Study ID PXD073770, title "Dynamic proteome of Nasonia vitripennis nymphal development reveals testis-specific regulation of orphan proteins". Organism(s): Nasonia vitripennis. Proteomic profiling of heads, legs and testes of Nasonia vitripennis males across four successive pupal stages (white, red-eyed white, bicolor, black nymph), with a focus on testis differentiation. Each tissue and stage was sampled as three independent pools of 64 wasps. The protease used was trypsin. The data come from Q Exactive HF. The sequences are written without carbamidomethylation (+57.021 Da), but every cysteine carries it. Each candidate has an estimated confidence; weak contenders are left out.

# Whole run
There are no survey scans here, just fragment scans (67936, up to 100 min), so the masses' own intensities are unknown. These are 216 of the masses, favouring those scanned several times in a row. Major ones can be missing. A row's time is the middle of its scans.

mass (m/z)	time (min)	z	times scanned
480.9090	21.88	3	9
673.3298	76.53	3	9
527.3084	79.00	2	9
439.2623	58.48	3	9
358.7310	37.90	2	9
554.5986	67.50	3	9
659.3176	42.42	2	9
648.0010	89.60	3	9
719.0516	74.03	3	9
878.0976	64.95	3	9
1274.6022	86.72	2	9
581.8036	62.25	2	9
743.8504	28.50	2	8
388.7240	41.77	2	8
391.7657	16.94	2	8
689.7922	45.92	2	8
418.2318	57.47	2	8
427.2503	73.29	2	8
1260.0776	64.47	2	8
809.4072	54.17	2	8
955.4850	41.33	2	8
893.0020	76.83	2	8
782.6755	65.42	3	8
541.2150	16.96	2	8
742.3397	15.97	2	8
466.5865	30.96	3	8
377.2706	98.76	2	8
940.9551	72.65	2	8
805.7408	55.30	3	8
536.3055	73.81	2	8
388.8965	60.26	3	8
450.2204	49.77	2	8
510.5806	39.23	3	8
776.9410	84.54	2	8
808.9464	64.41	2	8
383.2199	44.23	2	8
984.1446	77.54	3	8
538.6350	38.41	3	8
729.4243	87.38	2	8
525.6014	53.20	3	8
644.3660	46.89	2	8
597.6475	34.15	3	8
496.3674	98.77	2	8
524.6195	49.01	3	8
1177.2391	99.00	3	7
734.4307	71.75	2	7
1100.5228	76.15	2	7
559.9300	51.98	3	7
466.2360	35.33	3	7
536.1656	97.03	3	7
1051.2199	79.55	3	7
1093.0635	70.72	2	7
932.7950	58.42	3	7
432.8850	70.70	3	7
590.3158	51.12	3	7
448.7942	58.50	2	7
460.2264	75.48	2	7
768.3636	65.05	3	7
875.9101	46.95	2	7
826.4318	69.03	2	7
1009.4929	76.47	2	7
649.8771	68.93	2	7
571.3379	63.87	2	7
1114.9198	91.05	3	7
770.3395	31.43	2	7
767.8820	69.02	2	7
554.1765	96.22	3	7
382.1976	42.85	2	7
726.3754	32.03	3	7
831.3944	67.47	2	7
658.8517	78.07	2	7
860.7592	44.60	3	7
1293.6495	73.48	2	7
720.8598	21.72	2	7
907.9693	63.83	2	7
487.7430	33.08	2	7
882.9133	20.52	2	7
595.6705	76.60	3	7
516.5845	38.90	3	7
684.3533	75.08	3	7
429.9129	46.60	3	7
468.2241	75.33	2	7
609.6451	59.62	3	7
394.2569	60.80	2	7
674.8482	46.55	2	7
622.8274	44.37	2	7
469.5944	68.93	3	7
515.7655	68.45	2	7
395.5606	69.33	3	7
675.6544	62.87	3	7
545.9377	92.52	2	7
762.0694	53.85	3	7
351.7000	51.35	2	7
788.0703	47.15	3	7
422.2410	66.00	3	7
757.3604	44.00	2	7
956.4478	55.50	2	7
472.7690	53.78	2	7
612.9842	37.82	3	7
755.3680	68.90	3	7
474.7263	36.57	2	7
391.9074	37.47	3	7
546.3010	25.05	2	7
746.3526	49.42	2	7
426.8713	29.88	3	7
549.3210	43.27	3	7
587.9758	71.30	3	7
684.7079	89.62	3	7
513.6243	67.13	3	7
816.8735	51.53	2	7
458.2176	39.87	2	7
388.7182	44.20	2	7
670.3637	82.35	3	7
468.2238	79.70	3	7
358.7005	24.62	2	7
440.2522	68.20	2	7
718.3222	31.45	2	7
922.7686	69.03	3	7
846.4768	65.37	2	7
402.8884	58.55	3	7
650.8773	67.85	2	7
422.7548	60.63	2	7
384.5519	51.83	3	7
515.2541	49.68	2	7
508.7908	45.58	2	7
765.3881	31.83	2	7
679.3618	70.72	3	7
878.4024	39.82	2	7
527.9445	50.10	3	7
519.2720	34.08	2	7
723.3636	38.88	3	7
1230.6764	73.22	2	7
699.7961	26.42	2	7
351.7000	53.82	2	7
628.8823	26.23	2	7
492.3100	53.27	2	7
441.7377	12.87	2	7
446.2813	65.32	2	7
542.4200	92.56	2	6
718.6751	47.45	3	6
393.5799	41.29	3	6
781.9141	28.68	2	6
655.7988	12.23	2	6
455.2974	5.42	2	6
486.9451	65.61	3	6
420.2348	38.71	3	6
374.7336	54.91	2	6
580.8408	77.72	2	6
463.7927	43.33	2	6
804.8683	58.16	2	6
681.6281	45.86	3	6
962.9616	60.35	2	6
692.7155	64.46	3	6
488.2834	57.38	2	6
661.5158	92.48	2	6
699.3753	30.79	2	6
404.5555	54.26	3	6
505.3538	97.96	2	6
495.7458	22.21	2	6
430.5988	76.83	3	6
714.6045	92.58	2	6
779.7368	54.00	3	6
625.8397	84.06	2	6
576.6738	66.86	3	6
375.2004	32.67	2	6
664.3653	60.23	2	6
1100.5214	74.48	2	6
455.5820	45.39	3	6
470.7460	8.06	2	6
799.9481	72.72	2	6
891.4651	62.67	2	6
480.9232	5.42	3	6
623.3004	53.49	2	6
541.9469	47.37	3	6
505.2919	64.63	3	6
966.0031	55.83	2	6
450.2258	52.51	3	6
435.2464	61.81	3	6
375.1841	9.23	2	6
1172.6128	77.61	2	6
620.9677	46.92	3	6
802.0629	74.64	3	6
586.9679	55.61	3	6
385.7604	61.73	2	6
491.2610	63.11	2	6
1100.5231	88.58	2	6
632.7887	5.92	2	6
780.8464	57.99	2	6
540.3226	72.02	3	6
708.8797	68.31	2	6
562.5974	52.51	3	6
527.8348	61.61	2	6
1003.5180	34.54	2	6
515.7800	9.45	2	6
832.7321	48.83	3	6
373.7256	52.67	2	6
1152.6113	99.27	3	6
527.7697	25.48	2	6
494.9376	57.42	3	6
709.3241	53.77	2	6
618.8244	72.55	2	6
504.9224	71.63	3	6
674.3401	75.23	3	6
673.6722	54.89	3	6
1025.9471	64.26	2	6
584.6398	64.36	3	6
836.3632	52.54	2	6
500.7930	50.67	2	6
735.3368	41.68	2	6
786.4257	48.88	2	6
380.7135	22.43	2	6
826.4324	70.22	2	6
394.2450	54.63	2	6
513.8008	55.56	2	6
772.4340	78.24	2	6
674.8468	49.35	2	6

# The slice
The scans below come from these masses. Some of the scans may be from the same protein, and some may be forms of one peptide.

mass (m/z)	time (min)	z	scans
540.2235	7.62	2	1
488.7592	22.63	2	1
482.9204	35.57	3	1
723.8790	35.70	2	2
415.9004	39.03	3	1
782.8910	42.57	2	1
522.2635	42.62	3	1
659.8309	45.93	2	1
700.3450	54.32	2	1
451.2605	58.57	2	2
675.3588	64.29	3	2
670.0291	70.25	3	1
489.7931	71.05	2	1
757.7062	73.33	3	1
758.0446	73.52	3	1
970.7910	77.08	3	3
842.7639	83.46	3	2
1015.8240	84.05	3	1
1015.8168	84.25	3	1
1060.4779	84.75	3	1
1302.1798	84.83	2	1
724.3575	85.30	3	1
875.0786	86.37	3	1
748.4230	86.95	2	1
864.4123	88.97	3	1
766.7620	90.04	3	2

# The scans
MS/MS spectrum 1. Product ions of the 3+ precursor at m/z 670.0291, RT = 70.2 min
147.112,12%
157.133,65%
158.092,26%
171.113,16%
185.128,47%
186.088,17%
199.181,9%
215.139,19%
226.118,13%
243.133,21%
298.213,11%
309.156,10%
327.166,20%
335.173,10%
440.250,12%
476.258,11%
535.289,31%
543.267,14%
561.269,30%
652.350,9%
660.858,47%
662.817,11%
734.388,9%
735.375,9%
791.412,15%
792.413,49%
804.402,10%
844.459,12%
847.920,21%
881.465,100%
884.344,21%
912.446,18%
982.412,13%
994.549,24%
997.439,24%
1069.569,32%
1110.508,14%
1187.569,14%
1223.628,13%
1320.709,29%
Peptide: AIIEGGFPTQLPLQHMQK
P(correct): 99%
From: Cytokine-like nuclear factor N-PAC (100115847, A0A7M7G5L3)
Interpreted peaks:
147.112,y1
157.133,a2
185.128,b2
215.139,int IE-CO
243.133,int IE
298.213,b3
309.156,int PTQ-H2O
327.166,int PTQ
440.250,int PTQL
476.258,int PLQH
543.267,y4
652.350,y11-NH3^2
660.858,y11^2
734.388,y12^2
791.412,y14^2
881.465,y7
994.549,y8
1320.709,y11
Probably mixed in: NAESAIEALKEYEPEMGK/3 at m/z 670.32, with b2 186.088, y3 335.173, y5 561.269, y8 982.412, y9 1110.508

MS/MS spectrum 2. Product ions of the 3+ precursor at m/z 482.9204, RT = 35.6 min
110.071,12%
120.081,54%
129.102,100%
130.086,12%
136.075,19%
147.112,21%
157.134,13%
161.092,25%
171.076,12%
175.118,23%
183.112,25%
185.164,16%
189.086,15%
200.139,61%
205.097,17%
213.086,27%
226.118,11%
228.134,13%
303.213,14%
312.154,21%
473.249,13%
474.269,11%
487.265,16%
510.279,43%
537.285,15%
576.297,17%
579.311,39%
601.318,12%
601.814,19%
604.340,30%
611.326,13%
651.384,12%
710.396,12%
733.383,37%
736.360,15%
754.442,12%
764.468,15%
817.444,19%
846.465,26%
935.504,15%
Peptide: TSTPDVIESVDRK
P(correct): 99%
From: Thioredoxin domain-containing protein (100118209, A0A7M7H2L4)
Interpreted peaks:
129.102,y1-H2O
130.086,y1-NH3
147.112,y1
161.092,a2
171.076,b2-H2O
189.086,b2
303.213,y2
312.154,int PDV
579.311,y10^2
604.340,y5
733.383,y6
846.465,y7

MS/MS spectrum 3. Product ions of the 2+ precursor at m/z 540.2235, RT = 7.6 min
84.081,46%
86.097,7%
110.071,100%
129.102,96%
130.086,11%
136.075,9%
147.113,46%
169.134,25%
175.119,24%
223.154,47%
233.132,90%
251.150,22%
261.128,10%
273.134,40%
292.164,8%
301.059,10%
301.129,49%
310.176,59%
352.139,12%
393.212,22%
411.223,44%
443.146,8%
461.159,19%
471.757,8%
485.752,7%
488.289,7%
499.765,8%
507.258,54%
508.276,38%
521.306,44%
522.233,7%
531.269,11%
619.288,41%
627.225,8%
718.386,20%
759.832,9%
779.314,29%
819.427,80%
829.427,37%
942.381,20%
Peptide: HYCPSCQK
P(correct): 99%
From: LITAF domain-containing protein (100114621, A0A7M7HBT0)
Interpreted peaks:
84.081,immonium K-NH3
110.071,immonium H
129.102,y1-H2O
130.086,y1-NH3
136.075,immonium Y
147.113,y1
273.134,a2
301.129,b2
443.146,b3-H2O
461.159,b3
522.233,y4
619.288,y5
779.314,y6
942.381,y7

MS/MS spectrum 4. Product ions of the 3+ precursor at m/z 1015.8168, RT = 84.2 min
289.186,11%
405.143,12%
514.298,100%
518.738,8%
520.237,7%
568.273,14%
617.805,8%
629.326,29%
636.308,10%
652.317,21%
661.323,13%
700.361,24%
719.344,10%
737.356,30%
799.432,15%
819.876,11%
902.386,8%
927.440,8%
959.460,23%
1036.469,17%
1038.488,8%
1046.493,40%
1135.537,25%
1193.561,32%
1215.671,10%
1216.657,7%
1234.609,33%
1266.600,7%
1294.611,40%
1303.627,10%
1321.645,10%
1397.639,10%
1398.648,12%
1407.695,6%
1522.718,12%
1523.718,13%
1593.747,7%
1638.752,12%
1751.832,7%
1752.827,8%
Peptide: AGAEHGLTPSDVVSMADITFSCVADPQAAK
P(correct): 99%
From: Cytokine-like nuclear factor N-PAC (100115847, A0A7M7G5L3)
Interpreted peaks:
289.186,y3
405.143,int SMAD
514.298,y5
518.738,b11^2
568.273,b12^2
617.805,b13^2
629.326,y6
636.308,b7
652.317,b14-H2O^2
661.323,b14^2
700.361,y7
719.344,b8-H2O
737.356,b8
799.432,y8
819.876,b17^2
959.460,y9
1036.469,b11
1046.493,y10
1135.537,b12
1193.561,y11
1234.609,b13
1294.611,y12
1303.627,b14-H2O
1321.645,b14
1407.695,y13
1522.718,y14
1523.718,b16
1593.747,y15
1638.752,b17
1751.832,b18
1752.827,b18 isotope

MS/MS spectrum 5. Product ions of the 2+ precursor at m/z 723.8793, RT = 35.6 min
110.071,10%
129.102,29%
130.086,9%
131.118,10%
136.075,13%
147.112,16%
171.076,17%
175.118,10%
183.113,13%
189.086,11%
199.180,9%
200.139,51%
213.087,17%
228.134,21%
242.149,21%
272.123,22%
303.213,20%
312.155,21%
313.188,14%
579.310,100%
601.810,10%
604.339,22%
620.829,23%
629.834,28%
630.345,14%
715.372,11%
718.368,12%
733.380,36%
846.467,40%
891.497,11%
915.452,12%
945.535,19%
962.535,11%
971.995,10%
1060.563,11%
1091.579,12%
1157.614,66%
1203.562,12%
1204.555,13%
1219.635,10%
Same neutral mass as scan 2, in a different charge state and at about the same time. Shared peaks include that scan's b2, y1, y2, y5, y6, y7 and y10^2.
Peptide: TSTPDVIESVDRK
P(correct): 90%
From: Thioredoxin domain-containing protein (100118209, A0A7M7H2L4)
Interpreted peaks:
129.102,y1-H2O
130.086,y1-NH3
147.112,y1
171.076,b2-H2O
189.086,b2
213.087,int PD
272.123,b3-H2O
303.213,y2
312.155,int PDV
579.310,y10^2
604.339,y5
620.829,y11-H2O^2
629.834,y11^2
733.380,y6
846.467,y7
945.535,y8
1060.563,y9
1157.614,y10

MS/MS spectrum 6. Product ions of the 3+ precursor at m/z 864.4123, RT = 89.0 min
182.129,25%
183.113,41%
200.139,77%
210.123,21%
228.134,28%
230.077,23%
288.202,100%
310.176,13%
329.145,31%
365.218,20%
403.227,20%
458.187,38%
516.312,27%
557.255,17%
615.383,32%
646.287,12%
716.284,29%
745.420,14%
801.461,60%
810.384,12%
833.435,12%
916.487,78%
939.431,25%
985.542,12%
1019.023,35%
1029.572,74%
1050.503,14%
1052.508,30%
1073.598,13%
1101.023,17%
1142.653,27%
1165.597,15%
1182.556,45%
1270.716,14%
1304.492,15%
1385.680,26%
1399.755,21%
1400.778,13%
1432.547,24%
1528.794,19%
Peptide: QVYTGDMMHEEQILDWVLDLR
P(correct): 99%
From: Thioredoxin domain-containing protein (100118209, A0A7M7H2L4)
Interpreted peaks:
200.139,a2
210.123,b2-H2O
228.134,b2
288.202,y2
403.227,y3
516.312,y4
615.383,y5
646.287,b6-H2O
716.284,b12-H2O^2
801.461,y6
833.435,y13^2
916.487,y7
1029.572,y8
1050.503,y17^2
1101.023,y18^2
1142.653,y9
1182.556,y19^2
1270.716,y10
1304.492,b11-NH3
1399.755,y11
1432.547,b12-NH3
1528.794,y12

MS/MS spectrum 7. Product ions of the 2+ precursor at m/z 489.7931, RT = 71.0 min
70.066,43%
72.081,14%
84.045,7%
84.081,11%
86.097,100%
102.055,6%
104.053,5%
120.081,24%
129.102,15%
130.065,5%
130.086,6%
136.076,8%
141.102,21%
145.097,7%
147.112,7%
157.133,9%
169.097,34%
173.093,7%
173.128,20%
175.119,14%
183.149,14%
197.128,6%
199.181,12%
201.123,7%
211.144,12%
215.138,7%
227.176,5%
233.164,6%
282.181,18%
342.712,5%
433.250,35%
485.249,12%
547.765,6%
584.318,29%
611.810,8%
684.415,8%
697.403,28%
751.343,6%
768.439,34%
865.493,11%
Peptide: LPAIVYFR
P(correct): 99%
From: Thioredoxin domain-containing protein (100118209, A0A7M7H2L4)
Interpreted peaks:
70.066,immonium P
72.081,immonium V
86.097,immonium L/I
120.081,immonium F
136.076,immonium Y
141.102,int PA-CO
169.097,int PA
175.119,y1
183.149,a2
211.144,b2
282.181,b3
433.250,y7^2
485.249,y3
584.318,y4
697.403,y5
768.439,y6
865.493,y7

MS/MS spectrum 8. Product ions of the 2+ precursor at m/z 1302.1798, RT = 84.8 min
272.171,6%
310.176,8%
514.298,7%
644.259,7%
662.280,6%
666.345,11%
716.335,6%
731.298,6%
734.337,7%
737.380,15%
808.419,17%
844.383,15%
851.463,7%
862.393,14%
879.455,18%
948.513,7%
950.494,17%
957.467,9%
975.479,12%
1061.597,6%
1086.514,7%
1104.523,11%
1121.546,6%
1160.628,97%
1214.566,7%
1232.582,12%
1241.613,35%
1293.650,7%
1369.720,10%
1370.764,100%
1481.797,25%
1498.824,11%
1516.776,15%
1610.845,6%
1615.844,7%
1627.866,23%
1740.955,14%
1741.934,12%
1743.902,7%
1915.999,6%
Peptide: LSLSMSDQLEQPIPLAAAANEIYK via the M+1 peak
P(correct): 99%
From: Cytokine-like nuclear factor N-PAC (100115847, A0A7M7G5L3)
Interpreted peaks:
310.176,y2
666.345,y5
734.337,b7
737.380,y6
808.419,y7
844.383,b8-H2O
862.393,b8
879.455,y8
950.494,y9
957.467,b9-H2O
975.479,b9
1086.514,b10-H2O
1104.523,b10
1160.628,y11
1214.566,b11-H2O
1232.582,b11
1370.764,y13
1481.797,y14-NH3
1498.824,y14
1610.845,y15-NH3
1627.866,y15
1740.955,y16

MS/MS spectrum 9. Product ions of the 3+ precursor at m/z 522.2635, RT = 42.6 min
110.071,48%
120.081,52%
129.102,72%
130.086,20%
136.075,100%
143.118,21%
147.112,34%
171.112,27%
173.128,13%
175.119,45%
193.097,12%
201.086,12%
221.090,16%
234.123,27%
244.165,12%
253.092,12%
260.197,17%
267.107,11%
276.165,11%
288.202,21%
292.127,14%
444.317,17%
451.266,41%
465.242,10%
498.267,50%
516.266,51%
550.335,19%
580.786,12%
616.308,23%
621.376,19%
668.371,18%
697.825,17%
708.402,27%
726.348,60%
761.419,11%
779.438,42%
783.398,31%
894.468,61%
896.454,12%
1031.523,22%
Peptide: LGYAEHDASAVYIR
P(correct): 99%
From: Cytokine-like nuclear factor N-PAC (100115847, A0A7M7G5L3)
Interpreted peaks:
110.071,immonium H
136.075,immonium Y
143.118,a2
171.112,b2
175.119,y1
193.097,int GY-CO
201.086,int AE
221.090,int GY
253.092,int HD
267.107,int EH
288.202,y2
292.127,int GYA
451.266,y3
516.266,y9^2
550.335,y4
580.786,y10^2
616.308,y11^2
621.376,y5
708.402,y6
726.348,y13^2
761.419,y7-H2O
779.438,y7
894.468,y8
1031.523,y9

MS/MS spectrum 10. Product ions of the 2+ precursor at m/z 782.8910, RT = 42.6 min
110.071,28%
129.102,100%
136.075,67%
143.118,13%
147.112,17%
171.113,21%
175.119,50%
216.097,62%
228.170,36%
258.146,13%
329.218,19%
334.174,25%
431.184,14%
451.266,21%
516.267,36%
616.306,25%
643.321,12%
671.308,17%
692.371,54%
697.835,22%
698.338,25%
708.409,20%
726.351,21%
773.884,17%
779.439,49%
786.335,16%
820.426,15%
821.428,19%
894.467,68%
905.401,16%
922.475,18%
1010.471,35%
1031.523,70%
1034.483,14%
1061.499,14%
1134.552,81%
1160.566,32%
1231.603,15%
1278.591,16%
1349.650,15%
The same neutral mass as scan 9, at another charge and at about the same time. Shared peaks include scan 9's y3, y6, y7, y8, y9, y9^2, y11^2 and y13^2.
Peptide: LGYAEHDASAVYIR
P(correct): 99%
From: Cytokine-like nuclear factor N-PAC (100115847, A0A7M7G5L3)
Interpreted peaks:
110.071,immonium H
136.075,immonium Y
143.118,a2
171.113,b2
175.119,y1
258.146,int SAV
334.174,b3
451.266,y3
516.267,y9^2
616.306,y11^2
643.321,a6
671.308,b6
697.835,y12^2
698.338,y12^2 isotope
708.409,y6
726.351,y13^2
773.884,prec-H2O^2
779.439,y7
786.335,b7
894.467,y8
1031.523,y9
1160.566,y10
1231.603,y11
Probably mixed in: SQNTPDTSAGNLGFR/2 at m/z 782.87, with b2 216.097, b4 431.184, y8 821.428, y9 922.475, y11 1134.552, y13 1349.650

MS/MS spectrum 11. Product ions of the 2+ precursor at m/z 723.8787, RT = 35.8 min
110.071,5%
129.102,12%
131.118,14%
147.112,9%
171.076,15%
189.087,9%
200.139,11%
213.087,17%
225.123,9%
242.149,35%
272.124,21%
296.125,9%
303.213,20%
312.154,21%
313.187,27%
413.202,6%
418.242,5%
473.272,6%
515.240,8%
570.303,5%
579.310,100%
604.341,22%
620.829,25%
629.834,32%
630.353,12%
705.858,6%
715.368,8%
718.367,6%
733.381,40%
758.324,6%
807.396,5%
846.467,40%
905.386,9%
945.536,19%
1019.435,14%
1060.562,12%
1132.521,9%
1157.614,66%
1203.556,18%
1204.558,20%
The same precursor as scan 5 and at about the same time. The peaks in common include that scan's y5, y6, y7, y8, y9, y10, y10^2 and y11^2.
Peptide: TSTPDVIESVDRK
P(correct): 99%
From: Thioredoxin domain-containing protein (100118209, A0A7M7H2L4)
Interpreted peaks:
129.102,y1-H2O
147.112,y1
171.076,b2-H2O
189.087,b2
213.087,int PD
272.124,b3-H2O
303.213,y2
312.154,int PDV
413.202,int TPDV
418.242,y3
473.272,y8^2
570.303,y10-H2O^2
579.310,y10^2
604.341,y5
620.829,y11-H2O^2
629.834,y11^2
715.368,prec-NH3^2
733.381,y6
846.467,y7
945.536,y8
1060.562,y9
1157.614,y10
Probably mixed in: IQALNFQDCHAK/2 at m/z 722.85, with b2 242.149, b3 313.187, y4 515.240, y6 758.324, y7 905.386, y8 1019.435, y9 1132.521, y10 1203.556

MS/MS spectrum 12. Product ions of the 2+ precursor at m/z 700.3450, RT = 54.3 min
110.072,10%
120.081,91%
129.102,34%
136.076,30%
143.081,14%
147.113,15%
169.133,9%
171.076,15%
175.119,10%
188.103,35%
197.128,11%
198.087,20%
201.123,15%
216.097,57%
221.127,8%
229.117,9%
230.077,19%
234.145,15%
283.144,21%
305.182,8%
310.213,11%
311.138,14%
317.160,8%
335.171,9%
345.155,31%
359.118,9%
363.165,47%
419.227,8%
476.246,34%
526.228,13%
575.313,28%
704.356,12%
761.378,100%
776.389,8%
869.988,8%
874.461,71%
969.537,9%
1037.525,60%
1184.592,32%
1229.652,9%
Peptide: NTFYLGEVGNASK
P(correct): 99%
From: Cytokine-like nuclear factor N-PAC (100115847, A0A7M7G5L3)
Interpreted peaks:
120.081,immonium F
129.102,y1-H2O
136.076,immonium Y
147.113,y1
188.103,a2
198.087,b2-H2O
201.123,int EV-CO
216.097,b2
229.117,int EV
234.145,y2
283.144,int FY-CO
305.182,y3
311.138,int FY
335.171,a3
345.155,b3-H2O
363.165,b3
419.227,y4
476.246,y5
526.228,b4
575.313,y6
704.356,y7
761.378,y8
874.461,y9
1037.525,y10
1184.592,y11

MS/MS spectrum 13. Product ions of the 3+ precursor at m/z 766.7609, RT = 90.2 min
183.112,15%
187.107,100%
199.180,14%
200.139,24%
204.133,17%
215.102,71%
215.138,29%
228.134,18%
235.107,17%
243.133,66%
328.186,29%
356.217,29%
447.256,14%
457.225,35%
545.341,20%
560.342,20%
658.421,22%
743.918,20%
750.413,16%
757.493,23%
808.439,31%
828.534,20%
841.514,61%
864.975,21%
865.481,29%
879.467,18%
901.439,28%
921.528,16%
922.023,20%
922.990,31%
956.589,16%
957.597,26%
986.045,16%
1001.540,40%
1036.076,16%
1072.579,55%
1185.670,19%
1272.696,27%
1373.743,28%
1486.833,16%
Peptide: DVLEILELTSLACPAILDKGK
P(correct): 99%
From: Cytokine-like nuclear factor N-PAC (100115847, A0A7M7G5L3)
Interpreted peaks:
187.107,a2
204.133,y2
215.102,b2
215.138,int LT
243.133,int LE
328.186,b3
356.217,int LEI
447.256,y4
457.225,b4
560.342,y5
743.918,y14^2
808.439,y15^2
841.514,y8
864.975,y16^2
865.481,y16^2 isotope
921.528,y17^2
922.023,y17^2 isotope
986.045,y18^2
1001.540,y9
1072.579,y10
1185.670,y11
1272.696,y12
1373.743,y13
1486.833,y14

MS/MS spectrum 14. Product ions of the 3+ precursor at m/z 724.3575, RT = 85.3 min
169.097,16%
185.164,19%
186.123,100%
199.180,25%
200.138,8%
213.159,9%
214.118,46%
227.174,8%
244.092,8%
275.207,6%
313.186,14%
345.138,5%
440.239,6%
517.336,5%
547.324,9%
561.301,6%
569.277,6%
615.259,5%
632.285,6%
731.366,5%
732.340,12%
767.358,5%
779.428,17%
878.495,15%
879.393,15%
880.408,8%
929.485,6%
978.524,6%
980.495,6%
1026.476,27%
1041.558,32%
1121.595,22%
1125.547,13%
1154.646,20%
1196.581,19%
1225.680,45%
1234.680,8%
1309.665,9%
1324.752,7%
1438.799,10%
Peptide: LLDENEFLAVFFYEHGAR via the M+1 peak
P(correct): 75%
Other possibilities: LLDEN[Deamidated]EFLAVFFYEHGAR 10%
A deamidated peptide is hard to tell from a heavier isotope of the unmodified one.
From: Thioredoxin domain-containing protein (100118209, A0A7M7H2L4)
Interpreted peaks, taking the likeliest candidate:
199.180,a2
227.174,b2
440.239,y4
569.277,y5
732.340,y6
1026.476,y8
1125.547,y9
1196.581,y10
1309.665,y11

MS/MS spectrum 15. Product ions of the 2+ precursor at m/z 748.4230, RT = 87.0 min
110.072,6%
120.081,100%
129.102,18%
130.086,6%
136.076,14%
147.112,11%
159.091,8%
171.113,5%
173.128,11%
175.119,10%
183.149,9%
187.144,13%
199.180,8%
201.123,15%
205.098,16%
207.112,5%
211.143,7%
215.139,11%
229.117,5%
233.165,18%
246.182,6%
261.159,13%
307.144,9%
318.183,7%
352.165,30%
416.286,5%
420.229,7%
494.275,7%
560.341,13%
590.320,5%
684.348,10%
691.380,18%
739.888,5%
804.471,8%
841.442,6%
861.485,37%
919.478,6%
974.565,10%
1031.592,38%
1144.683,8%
Peptide: FGFLGLGIMGSGIVK
P(correct): 99%
From: Cytokine-like nuclear factor N-PAC (100115847, A0A7M7G5L3)
Interpreted peaks:
120.081,immonium F
129.102,y1-H2O
130.086,y1-NH3
147.112,y1
171.113,int LG
205.098,b2
233.165,int FL-CO
246.182,y2
261.159,int FL
318.183,int GFL
352.165,b3
416.286,y4
560.341,y6
691.380,y7
804.471,y8
861.485,y9
974.565,y10
1031.592,y11
1144.683,y12

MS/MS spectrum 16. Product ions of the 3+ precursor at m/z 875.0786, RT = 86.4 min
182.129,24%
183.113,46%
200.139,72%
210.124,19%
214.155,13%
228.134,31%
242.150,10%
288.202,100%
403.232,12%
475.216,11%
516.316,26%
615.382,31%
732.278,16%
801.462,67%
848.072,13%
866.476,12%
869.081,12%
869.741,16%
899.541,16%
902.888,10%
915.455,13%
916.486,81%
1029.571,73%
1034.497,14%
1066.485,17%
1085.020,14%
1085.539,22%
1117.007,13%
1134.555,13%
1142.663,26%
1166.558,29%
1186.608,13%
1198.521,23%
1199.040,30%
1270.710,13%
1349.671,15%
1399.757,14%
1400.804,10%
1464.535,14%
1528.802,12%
Relative to scan 6, the neutral mass is about 32.00 Da heavier. The peaks in common include that scan's y5, y6, y7, y8, y9, y10, y11 and y12. Moved by the same mass, divided by the ion's charge: scan 6's y17^2 to 1066.485, y18^2 to 1117.007.
Peptide: QVYTGDM[Oxidation]M[Oxidation]HEEQILDWVLDLR
P(correct): 99%
From: Thioredoxin domain-containing protein (100118209, A0A7M7H2L4)
Interpreted peaks:
200.139,a2
210.124,b2-H2O
214.155,int QI-CO
228.134,b2
242.150,int QI
288.202,y2
403.232,y3
475.216,b4-NH3
516.316,y4
615.382,y5
732.278,b12-H2O^2
801.462,y6
869.081,prec-H2O^3
902.888,b15-H2O^2
916.486,y7
1029.571,y8
1034.497,y17-CH4SO^2
1066.485,y17^2
1085.020,y18-CH4SO^2
1117.007,y18^2
1142.663,y9
1270.710,y10
1399.757,y11
1464.535,b12-NH3
1528.802,y12

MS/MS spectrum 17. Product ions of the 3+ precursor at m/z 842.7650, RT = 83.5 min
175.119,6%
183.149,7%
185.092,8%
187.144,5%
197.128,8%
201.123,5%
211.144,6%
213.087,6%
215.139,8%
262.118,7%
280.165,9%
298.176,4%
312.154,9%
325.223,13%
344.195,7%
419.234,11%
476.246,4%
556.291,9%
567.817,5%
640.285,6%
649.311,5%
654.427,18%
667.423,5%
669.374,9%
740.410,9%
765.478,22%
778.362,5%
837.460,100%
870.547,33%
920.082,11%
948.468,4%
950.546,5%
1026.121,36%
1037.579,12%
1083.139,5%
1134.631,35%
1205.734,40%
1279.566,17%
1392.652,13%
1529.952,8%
Peptide: ISDEGIEKEYDLPSLPALAFYR
P(correct): 90%
From: Thioredoxin domain-containing protein (100118209, A0A7M7H2L4)
Interpreted peaks:
175.119,y1
183.149,int LP-CO
185.092,int PS
201.123,b2
211.144,int LP
280.165,int LPS-H2O
298.176,int LPS
419.234,y7^2
556.291,y4
567.817,y10^2
640.285,b11^2
669.374,y5
740.410,y6
837.460,y7
950.546,y8
1037.579,y9
1134.631,y10
1279.566,b11
1392.652,b12
Probably mixed in: LTFNPDVPLPVKPNLNIPVAVLR/3 at m/z 842.83, with b2 215.139, b4 476.246, y6 654.427, y11 1205.734, y14 1529.952

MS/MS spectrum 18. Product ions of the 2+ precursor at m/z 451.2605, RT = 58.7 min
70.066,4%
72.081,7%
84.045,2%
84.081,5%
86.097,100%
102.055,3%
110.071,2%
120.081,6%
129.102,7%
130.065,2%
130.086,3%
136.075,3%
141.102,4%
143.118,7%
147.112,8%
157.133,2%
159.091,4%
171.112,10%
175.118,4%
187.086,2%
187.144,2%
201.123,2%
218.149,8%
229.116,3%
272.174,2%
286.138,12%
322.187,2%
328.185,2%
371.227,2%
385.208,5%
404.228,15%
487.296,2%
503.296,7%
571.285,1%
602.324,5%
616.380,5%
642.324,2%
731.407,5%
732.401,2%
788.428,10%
Peptide: LGDLVWAK
P(correct): 99%
From: Cytokine-like nuclear factor N-PAC (100115847, A0A7M7G5L3)
Interpreted peaks:
72.081,immonium V
84.081,immonium K-NH3
86.097,immonium L/I
129.102,y1-H2O
130.086,y1-NH3
143.118,a2
147.112,y1
159.091,immonium W
171.112,b2
201.123,y2-NH3
218.149,y2
229.116,int DL
286.138,b3
328.185,int DLV
385.208,int GDLV
404.228,y3
503.296,y4
616.380,y5
731.407,y6
788.428,y7

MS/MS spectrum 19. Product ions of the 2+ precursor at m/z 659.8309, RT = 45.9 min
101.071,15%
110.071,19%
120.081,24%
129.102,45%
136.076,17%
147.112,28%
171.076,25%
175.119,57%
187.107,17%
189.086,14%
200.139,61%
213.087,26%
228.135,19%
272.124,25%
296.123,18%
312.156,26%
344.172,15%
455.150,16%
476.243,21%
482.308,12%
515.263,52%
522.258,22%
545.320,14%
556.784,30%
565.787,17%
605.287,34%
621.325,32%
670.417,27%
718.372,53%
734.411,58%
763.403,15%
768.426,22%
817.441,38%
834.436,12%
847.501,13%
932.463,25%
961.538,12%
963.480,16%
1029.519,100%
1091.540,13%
Compared with scan 2, this peptide measures about 128.09 Da lighter. Recurring here: that scan's b2. Shifted by that mass, divided by the ion's charge: that scan's y2 to 175.119 (y1 here), y5 to 476.243 (y4 here), y6 to 605.287 (y5 here), y7 to 718.372 (y6 here), y10^2 to 515.263 (y9^2 here).
Peptide: TSTPDVIESVDR
P(correct): 99%
From: Thioredoxin domain-containing protein (100118209, A0A7M7H2L4)
Interpreted peaks:
171.076,b2-H2O
175.119,y1
187.107,int SV
189.086,b2
213.087,int PD
272.124,b3-H2O
312.156,int PDV
476.243,y4
515.263,y9^2
556.784,y10-H2O^2
565.787,y10^2
605.287,y5
718.372,y6
817.441,y7
932.463,y8
Probably mixed in: NIQEAGTDVIMK/2 at m/z 659.84, with y1 147.112, b2 228.135, y7 763.403, y8 834.436, y9 963.480, y10 1091.540

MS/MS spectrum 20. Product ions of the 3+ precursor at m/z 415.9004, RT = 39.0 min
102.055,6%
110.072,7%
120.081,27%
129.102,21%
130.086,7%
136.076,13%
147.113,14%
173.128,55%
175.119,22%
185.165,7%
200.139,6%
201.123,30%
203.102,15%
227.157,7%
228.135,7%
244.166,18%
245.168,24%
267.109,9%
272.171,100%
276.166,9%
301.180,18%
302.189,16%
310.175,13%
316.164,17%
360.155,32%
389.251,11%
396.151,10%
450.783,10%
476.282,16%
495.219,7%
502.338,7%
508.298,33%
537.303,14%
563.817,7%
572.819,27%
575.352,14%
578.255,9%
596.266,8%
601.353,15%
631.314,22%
Peptide: TEDRIELITR
P(correct): 90%
From: Thioredoxin domain-containing protein (100118209, A0A7M7H2L4)
Interpreted peaks:
102.055,immonium E
175.119,y1
203.102,a2
276.166,y2
389.251,y3
450.783,y7^2
502.338,y4
508.298,y8^2
563.817,y9-H2O^2
572.819,y9^2
Probably mixed in: EHEVTINLYK/3 at m/z 415.89, with y1 147.113, b2 267.109, y2 310.175, b3 396.151, b4 495.219, y4 537.303, b5 596.266

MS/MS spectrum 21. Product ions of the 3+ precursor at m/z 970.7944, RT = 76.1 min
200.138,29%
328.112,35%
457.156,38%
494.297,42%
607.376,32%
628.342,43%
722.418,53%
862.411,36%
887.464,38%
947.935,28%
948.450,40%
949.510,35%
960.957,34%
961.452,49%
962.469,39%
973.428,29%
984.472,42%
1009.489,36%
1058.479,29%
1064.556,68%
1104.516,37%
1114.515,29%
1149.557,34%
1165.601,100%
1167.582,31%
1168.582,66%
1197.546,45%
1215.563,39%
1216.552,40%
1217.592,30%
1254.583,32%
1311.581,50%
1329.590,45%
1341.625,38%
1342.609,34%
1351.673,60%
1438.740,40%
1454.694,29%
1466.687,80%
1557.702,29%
Peptide: ESEEVNERLENIDGETDNLDITFVK via the M+2 peak
P(correct): 90%
From: Thioredoxin domain-containing protein (100118209, A0A7M7H2L4)
Interpreted peaks:
328.112,b3-H2O
457.156,b4-H2O
494.297,y4
607.376,y5
722.418,y6
973.428,b8
1064.556,y9
1165.601,y10
1197.546,b10-H2O
1215.563,b10
1217.592,y21^2
1311.581,b11-H2O
1329.590,b11
1351.673,y12
1454.694,prec^2
1466.687,y13
1557.702,b13

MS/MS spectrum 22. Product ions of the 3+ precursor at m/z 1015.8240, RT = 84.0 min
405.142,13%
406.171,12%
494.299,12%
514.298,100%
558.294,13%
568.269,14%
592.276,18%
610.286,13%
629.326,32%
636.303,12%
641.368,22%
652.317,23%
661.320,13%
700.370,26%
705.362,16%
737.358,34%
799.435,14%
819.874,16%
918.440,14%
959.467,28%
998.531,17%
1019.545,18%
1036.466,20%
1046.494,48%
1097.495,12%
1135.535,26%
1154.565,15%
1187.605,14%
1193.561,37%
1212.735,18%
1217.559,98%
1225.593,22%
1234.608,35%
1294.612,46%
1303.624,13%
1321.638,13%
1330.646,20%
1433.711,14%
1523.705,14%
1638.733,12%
Same precursor as scan 4 and at about the same time. Shared peaks include scan 4's y5, y6, y7, y8, y9, y10, y11 and y12.
Peptide: AGAEHGLTPSDVVSMADITFSCVADPQAAK
P(correct): 90%
From: Cytokine-like nuclear factor N-PAC (100115847, A0A7M7G5L3)
Interpreted peaks:
405.142,int SMAD
514.298,y5
568.269,b12^2
629.326,y6
636.303,b7
652.317,b14-H2O^2
661.320,b14^2
700.370,y7
737.358,b8
799.435,y8
819.874,b17^2
959.467,y9
1036.466,b11
1046.494,y10
1097.495,y21-H2O^2
1135.535,b12
1193.561,y11
1234.608,b13
1294.612,y12
1303.624,b14-H2O
1321.638,b14
1523.705,b16
1638.733,b17

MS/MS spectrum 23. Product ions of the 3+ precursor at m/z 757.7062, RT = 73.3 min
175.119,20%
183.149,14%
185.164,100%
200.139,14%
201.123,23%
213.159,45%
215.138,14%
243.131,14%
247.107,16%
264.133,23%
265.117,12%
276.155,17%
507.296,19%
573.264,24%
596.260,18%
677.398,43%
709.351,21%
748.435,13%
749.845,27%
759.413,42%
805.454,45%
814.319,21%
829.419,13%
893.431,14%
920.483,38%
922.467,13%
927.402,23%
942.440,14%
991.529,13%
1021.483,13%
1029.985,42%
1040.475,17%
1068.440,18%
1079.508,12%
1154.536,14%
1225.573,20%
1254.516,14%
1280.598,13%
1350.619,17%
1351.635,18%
Peptide: VLSEIEHIDDEADGAGINFVK
P(correct): 90%
From: Thioredoxin domain-containing protein (100118209, A0A7M7H2L4)
Interpreted peaks:
185.164,a2
201.123,int LS
213.159,b2
507.296,y4
677.398,y6
748.435,y7
805.454,y8
920.483,y9
991.529,y10
1029.985,y19^2
1280.598,b11
1350.619,y13
1351.635,b12

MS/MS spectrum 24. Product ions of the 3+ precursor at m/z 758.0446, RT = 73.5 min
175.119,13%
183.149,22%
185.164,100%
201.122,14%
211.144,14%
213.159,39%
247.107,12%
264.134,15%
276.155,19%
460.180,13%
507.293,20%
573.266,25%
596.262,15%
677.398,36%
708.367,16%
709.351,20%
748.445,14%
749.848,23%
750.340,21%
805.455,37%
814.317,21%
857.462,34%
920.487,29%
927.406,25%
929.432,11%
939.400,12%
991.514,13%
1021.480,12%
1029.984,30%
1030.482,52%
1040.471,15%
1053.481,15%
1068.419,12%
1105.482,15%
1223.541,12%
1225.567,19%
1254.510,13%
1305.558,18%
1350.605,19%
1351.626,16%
Peptide: VLSEIEHIDDEADGAGINFVK via the M+1 peak
P(correct): 90%
From: Thioredoxin domain-containing protein (100118209, A0A7M7H2L4)
Interpreted peaks:
185.164,a2
201.122,int LS
213.159,b2
507.293,y4
677.398,y6
748.445,y7
805.455,y8
920.487,y9
991.514,y10
1021.480,y19-NH3^2
1029.984,y19^2
1030.482,y19^2 isotope
1350.605,y13
1351.626,b12

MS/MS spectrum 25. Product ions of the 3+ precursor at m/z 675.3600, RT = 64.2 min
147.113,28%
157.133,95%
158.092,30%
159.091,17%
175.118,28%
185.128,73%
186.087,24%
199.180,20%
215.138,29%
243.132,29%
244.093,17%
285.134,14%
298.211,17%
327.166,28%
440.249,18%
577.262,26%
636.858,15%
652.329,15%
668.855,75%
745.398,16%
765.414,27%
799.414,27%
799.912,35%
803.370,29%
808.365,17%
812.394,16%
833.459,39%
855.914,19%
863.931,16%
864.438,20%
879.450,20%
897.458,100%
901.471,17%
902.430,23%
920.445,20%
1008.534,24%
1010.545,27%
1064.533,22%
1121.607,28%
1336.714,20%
Against scan 1, the neutral mass is about 15.99 Da heavier. Shared peaks include that scan's b2, b3 and y1. Moved by the same mass, divided by the ion's charge: that scan's y7 to 897.458, y8 to 1010.545, y11 to 1336.714, y11^2 to 668.855, y14^2 to 799.414.
Peptide: AIIEGGFPTQLPLQHM[Oxidation]QK
P(correct): 90%
From: Cytokine-like nuclear factor N-PAC (100115847, A0A7M7G5L3)
Interpreted peaks:
147.113,y1
157.133,a2
185.128,b2
215.138,int IE-CO
243.132,int IE
244.093,int EGG
298.211,b3
327.166,int PTQ
440.249,int PTQL
636.858,y11-CH4SO^2
668.855,y11^2
799.414,y14^2
799.912,y14^2 isotope
833.459,y7-CH4SO
863.931,y15^2
864.438,y15^2 isotope
897.458,y7
1010.545,y8
1336.714,y11

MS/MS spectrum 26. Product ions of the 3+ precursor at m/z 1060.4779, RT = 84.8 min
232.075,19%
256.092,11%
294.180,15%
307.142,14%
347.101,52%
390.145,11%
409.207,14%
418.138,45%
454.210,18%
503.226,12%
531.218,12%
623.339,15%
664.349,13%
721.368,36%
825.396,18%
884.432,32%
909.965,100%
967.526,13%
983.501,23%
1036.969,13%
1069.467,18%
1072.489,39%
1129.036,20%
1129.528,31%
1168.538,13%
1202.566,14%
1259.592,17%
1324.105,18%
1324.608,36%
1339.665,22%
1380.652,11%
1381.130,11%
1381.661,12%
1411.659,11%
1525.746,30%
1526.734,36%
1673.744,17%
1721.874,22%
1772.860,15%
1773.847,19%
Peptide: ACDAIENFIANGEVFDDKVEDSDTLFDK via the M+2 peak
P(correct): 95%
From: Cytokine-like nuclear factor N-PAC (100115847, A0A7M7G5L3)
Interpreted peaks:
232.075,b2
347.101,b3
390.145,a4
409.207,y3
418.138,b4
503.226,a5
531.218,b5
623.339,y5
825.396,y7
1036.969,y18^2
1069.467,y9
1072.489,y19^2
1129.036,y20^2
1129.528,y20^2 isotope
1168.538,y10
1202.566,y21^2
1259.592,y22^2
1324.105,y23^2
1324.608,y23^2 isotope
1380.652,y24^2
1411.659,y12
1673.744,y14

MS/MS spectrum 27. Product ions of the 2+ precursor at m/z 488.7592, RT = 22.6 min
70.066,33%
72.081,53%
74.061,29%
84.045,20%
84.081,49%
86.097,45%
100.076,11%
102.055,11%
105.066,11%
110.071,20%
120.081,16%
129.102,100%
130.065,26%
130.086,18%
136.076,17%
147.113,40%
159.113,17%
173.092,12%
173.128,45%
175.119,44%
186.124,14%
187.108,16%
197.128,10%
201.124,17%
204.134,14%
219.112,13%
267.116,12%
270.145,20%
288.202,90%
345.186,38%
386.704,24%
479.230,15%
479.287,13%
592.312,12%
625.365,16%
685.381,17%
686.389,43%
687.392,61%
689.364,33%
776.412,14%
Peptide: VSTPLANM[Oxidation]K
P(correct): 99%
From: Cytokine-like nuclear factor N-PAC (100115847, A0A7M7G5L3)
Interpreted peaks:
70.066,immonium P
72.081,immonium V
74.061,immonium T
84.081,immonium K-NH3
86.097,immonium L/I
129.102,y1-H2O
130.086,y1-NH3
147.113,y1
159.113,a2
187.108,b2
270.145,b3-H2O
345.186,y6^2
386.704,y7-H2O^2
479.230,y4
592.312,y5
625.365,y6-CH4SO
689.364,y6

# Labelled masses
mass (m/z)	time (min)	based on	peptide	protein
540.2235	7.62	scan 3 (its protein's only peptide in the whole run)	HYCPSCQK	LITAF domain-containing protein (A0A7M7HBT0) (rests on one peptide)
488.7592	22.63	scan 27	VSTPLANM[Oxidation]K	Cytokine-like nuclear factor N-PAC (A0A7M7G5L3)
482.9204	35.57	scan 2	TSTPDVIESVDRK	Thioredoxin domain-containing protein (A0A7M7H2L4)
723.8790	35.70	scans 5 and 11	TSTPDVIESVDRK	Thioredoxin domain-containing protein (A0A7M7H2L4)
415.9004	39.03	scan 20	TEDRIELITR	Thioredoxin domain-containing protein (A0A7M7H2L4)
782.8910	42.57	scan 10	LGYAEHDASAVYIR	Cytokine-like nuclear factor N-PAC (A0A7M7G5L3)
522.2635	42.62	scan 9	LGYAEHDASAVYIR	Cytokine-like nuclear factor N-PAC (A0A7M7G5L3)
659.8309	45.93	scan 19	TSTPDVIESVDR	Thioredoxin domain-containing protein (A0A7M7H2L4)
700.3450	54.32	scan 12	NTFYLGEVGNASK	Cytokine-like nuclear factor N-PAC (A0A7M7G5L3)
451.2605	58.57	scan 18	LGDLVWAK	Cytokine-like nuclear factor N-PAC (A0A7M7G5L3)
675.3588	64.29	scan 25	AIIEGGFPTQLPLQHM[Oxidation]QK	Cytokine-like nuclear factor N-PAC (A0A7M7G5L3)
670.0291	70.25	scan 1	AIIEGGFPTQLPLQHMQK	Cytokine-like nuclear factor N-PAC (A0A7M7G5L3)
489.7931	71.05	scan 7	LPAIVYFR	Thioredoxin domain-containing protein (A0A7M7H2L4)
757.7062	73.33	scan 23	VLSEIEHIDDEADGAGINFVK	Thioredoxin domain-containing protein (A0A7M7H2L4)
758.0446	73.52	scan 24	VLSEIEHIDDEADGAGINFVK via the M+1 peak	Thioredoxin domain-containing protein (A0A7M7H2L4)
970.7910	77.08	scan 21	ESEEVNERLENIDGETDNLDITFVK via the M+2 peak	Thioredoxin domain-containing protein (A0A7M7H2L4)
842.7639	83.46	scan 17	ISDEGIEKEYDLPSLPALAFYR	Thioredoxin domain-containing protein (A0A7M7H2L4)
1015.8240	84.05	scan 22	AGAEHGLTPSDVVSMADITFSCVADPQAAK	Cytokine-like nuclear factor N-PAC (A0A7M7G5L3)
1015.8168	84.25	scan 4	AGAEHGLTPSDVVSMADITFSCVADPQAAK	Cytokine-like nuclear factor N-PAC (A0A7M7G5L3)
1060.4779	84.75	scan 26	ACDAIENFIANGEVFDDKVEDSDTLFDK via the M+2 peak	Cytokine-like nuclear factor N-PAC (A0A7M7G5L3)
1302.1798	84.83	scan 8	LSLSMSDQLEQPIPLAAAANEIYK via the M+1 peak	Cytokine-like nuclear factor N-PAC (A0A7M7G5L3)
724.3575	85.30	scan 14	LLDENEFLAVFFYEHGAR via the M+1 peak (uncertain)	Thioredoxin domain-containing protein (A0A7M7H2L4)
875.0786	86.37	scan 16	QVYTGDM[Oxidation]M[Oxidation]HEEQILDWVLDLR	Thioredoxin domain-containing protein (A0A7M7H2L4)
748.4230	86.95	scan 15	FGFLGLGIMGSGIVK	Cytokine-like nuclear factor N-PAC (A0A7M7G5L3)
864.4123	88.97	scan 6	QVYTGDMMHEEQILDWVLDLR	Thioredoxin domain-containing protein (A0A7M7H2L4)
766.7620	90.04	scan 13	DVLEILELTSLACPAILDKGK	Cytokine-like nuclear factor N-PAC (A0A7M7G5L3)

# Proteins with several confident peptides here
- Scans 1, 4, 8, 9, 10, 12, 13, 15, 18, 22, 25, 26 and 27: 10 peptides of Cytokine-like nuclear factor N-PAC (100115847, A0A7M7G5L3). These scans cover residues 7-14, 25-33, 84-111, 229-243, 268-297, 382-394, 426-464, 468-491 and 496-509 of its 512 residues.
- Scans 2, 5, 6, 7, 11, 14, 16, 17, 19, 20, 21, 23 and 24: 9 peptides of Thioredoxin domain-containing protein (100118209, A0A7M7H2L4). These scans cover residues 892-913, 918-951, 1191-1211, 1405-1414, 1636-1678 and 1693-1700 of its 1770 residues.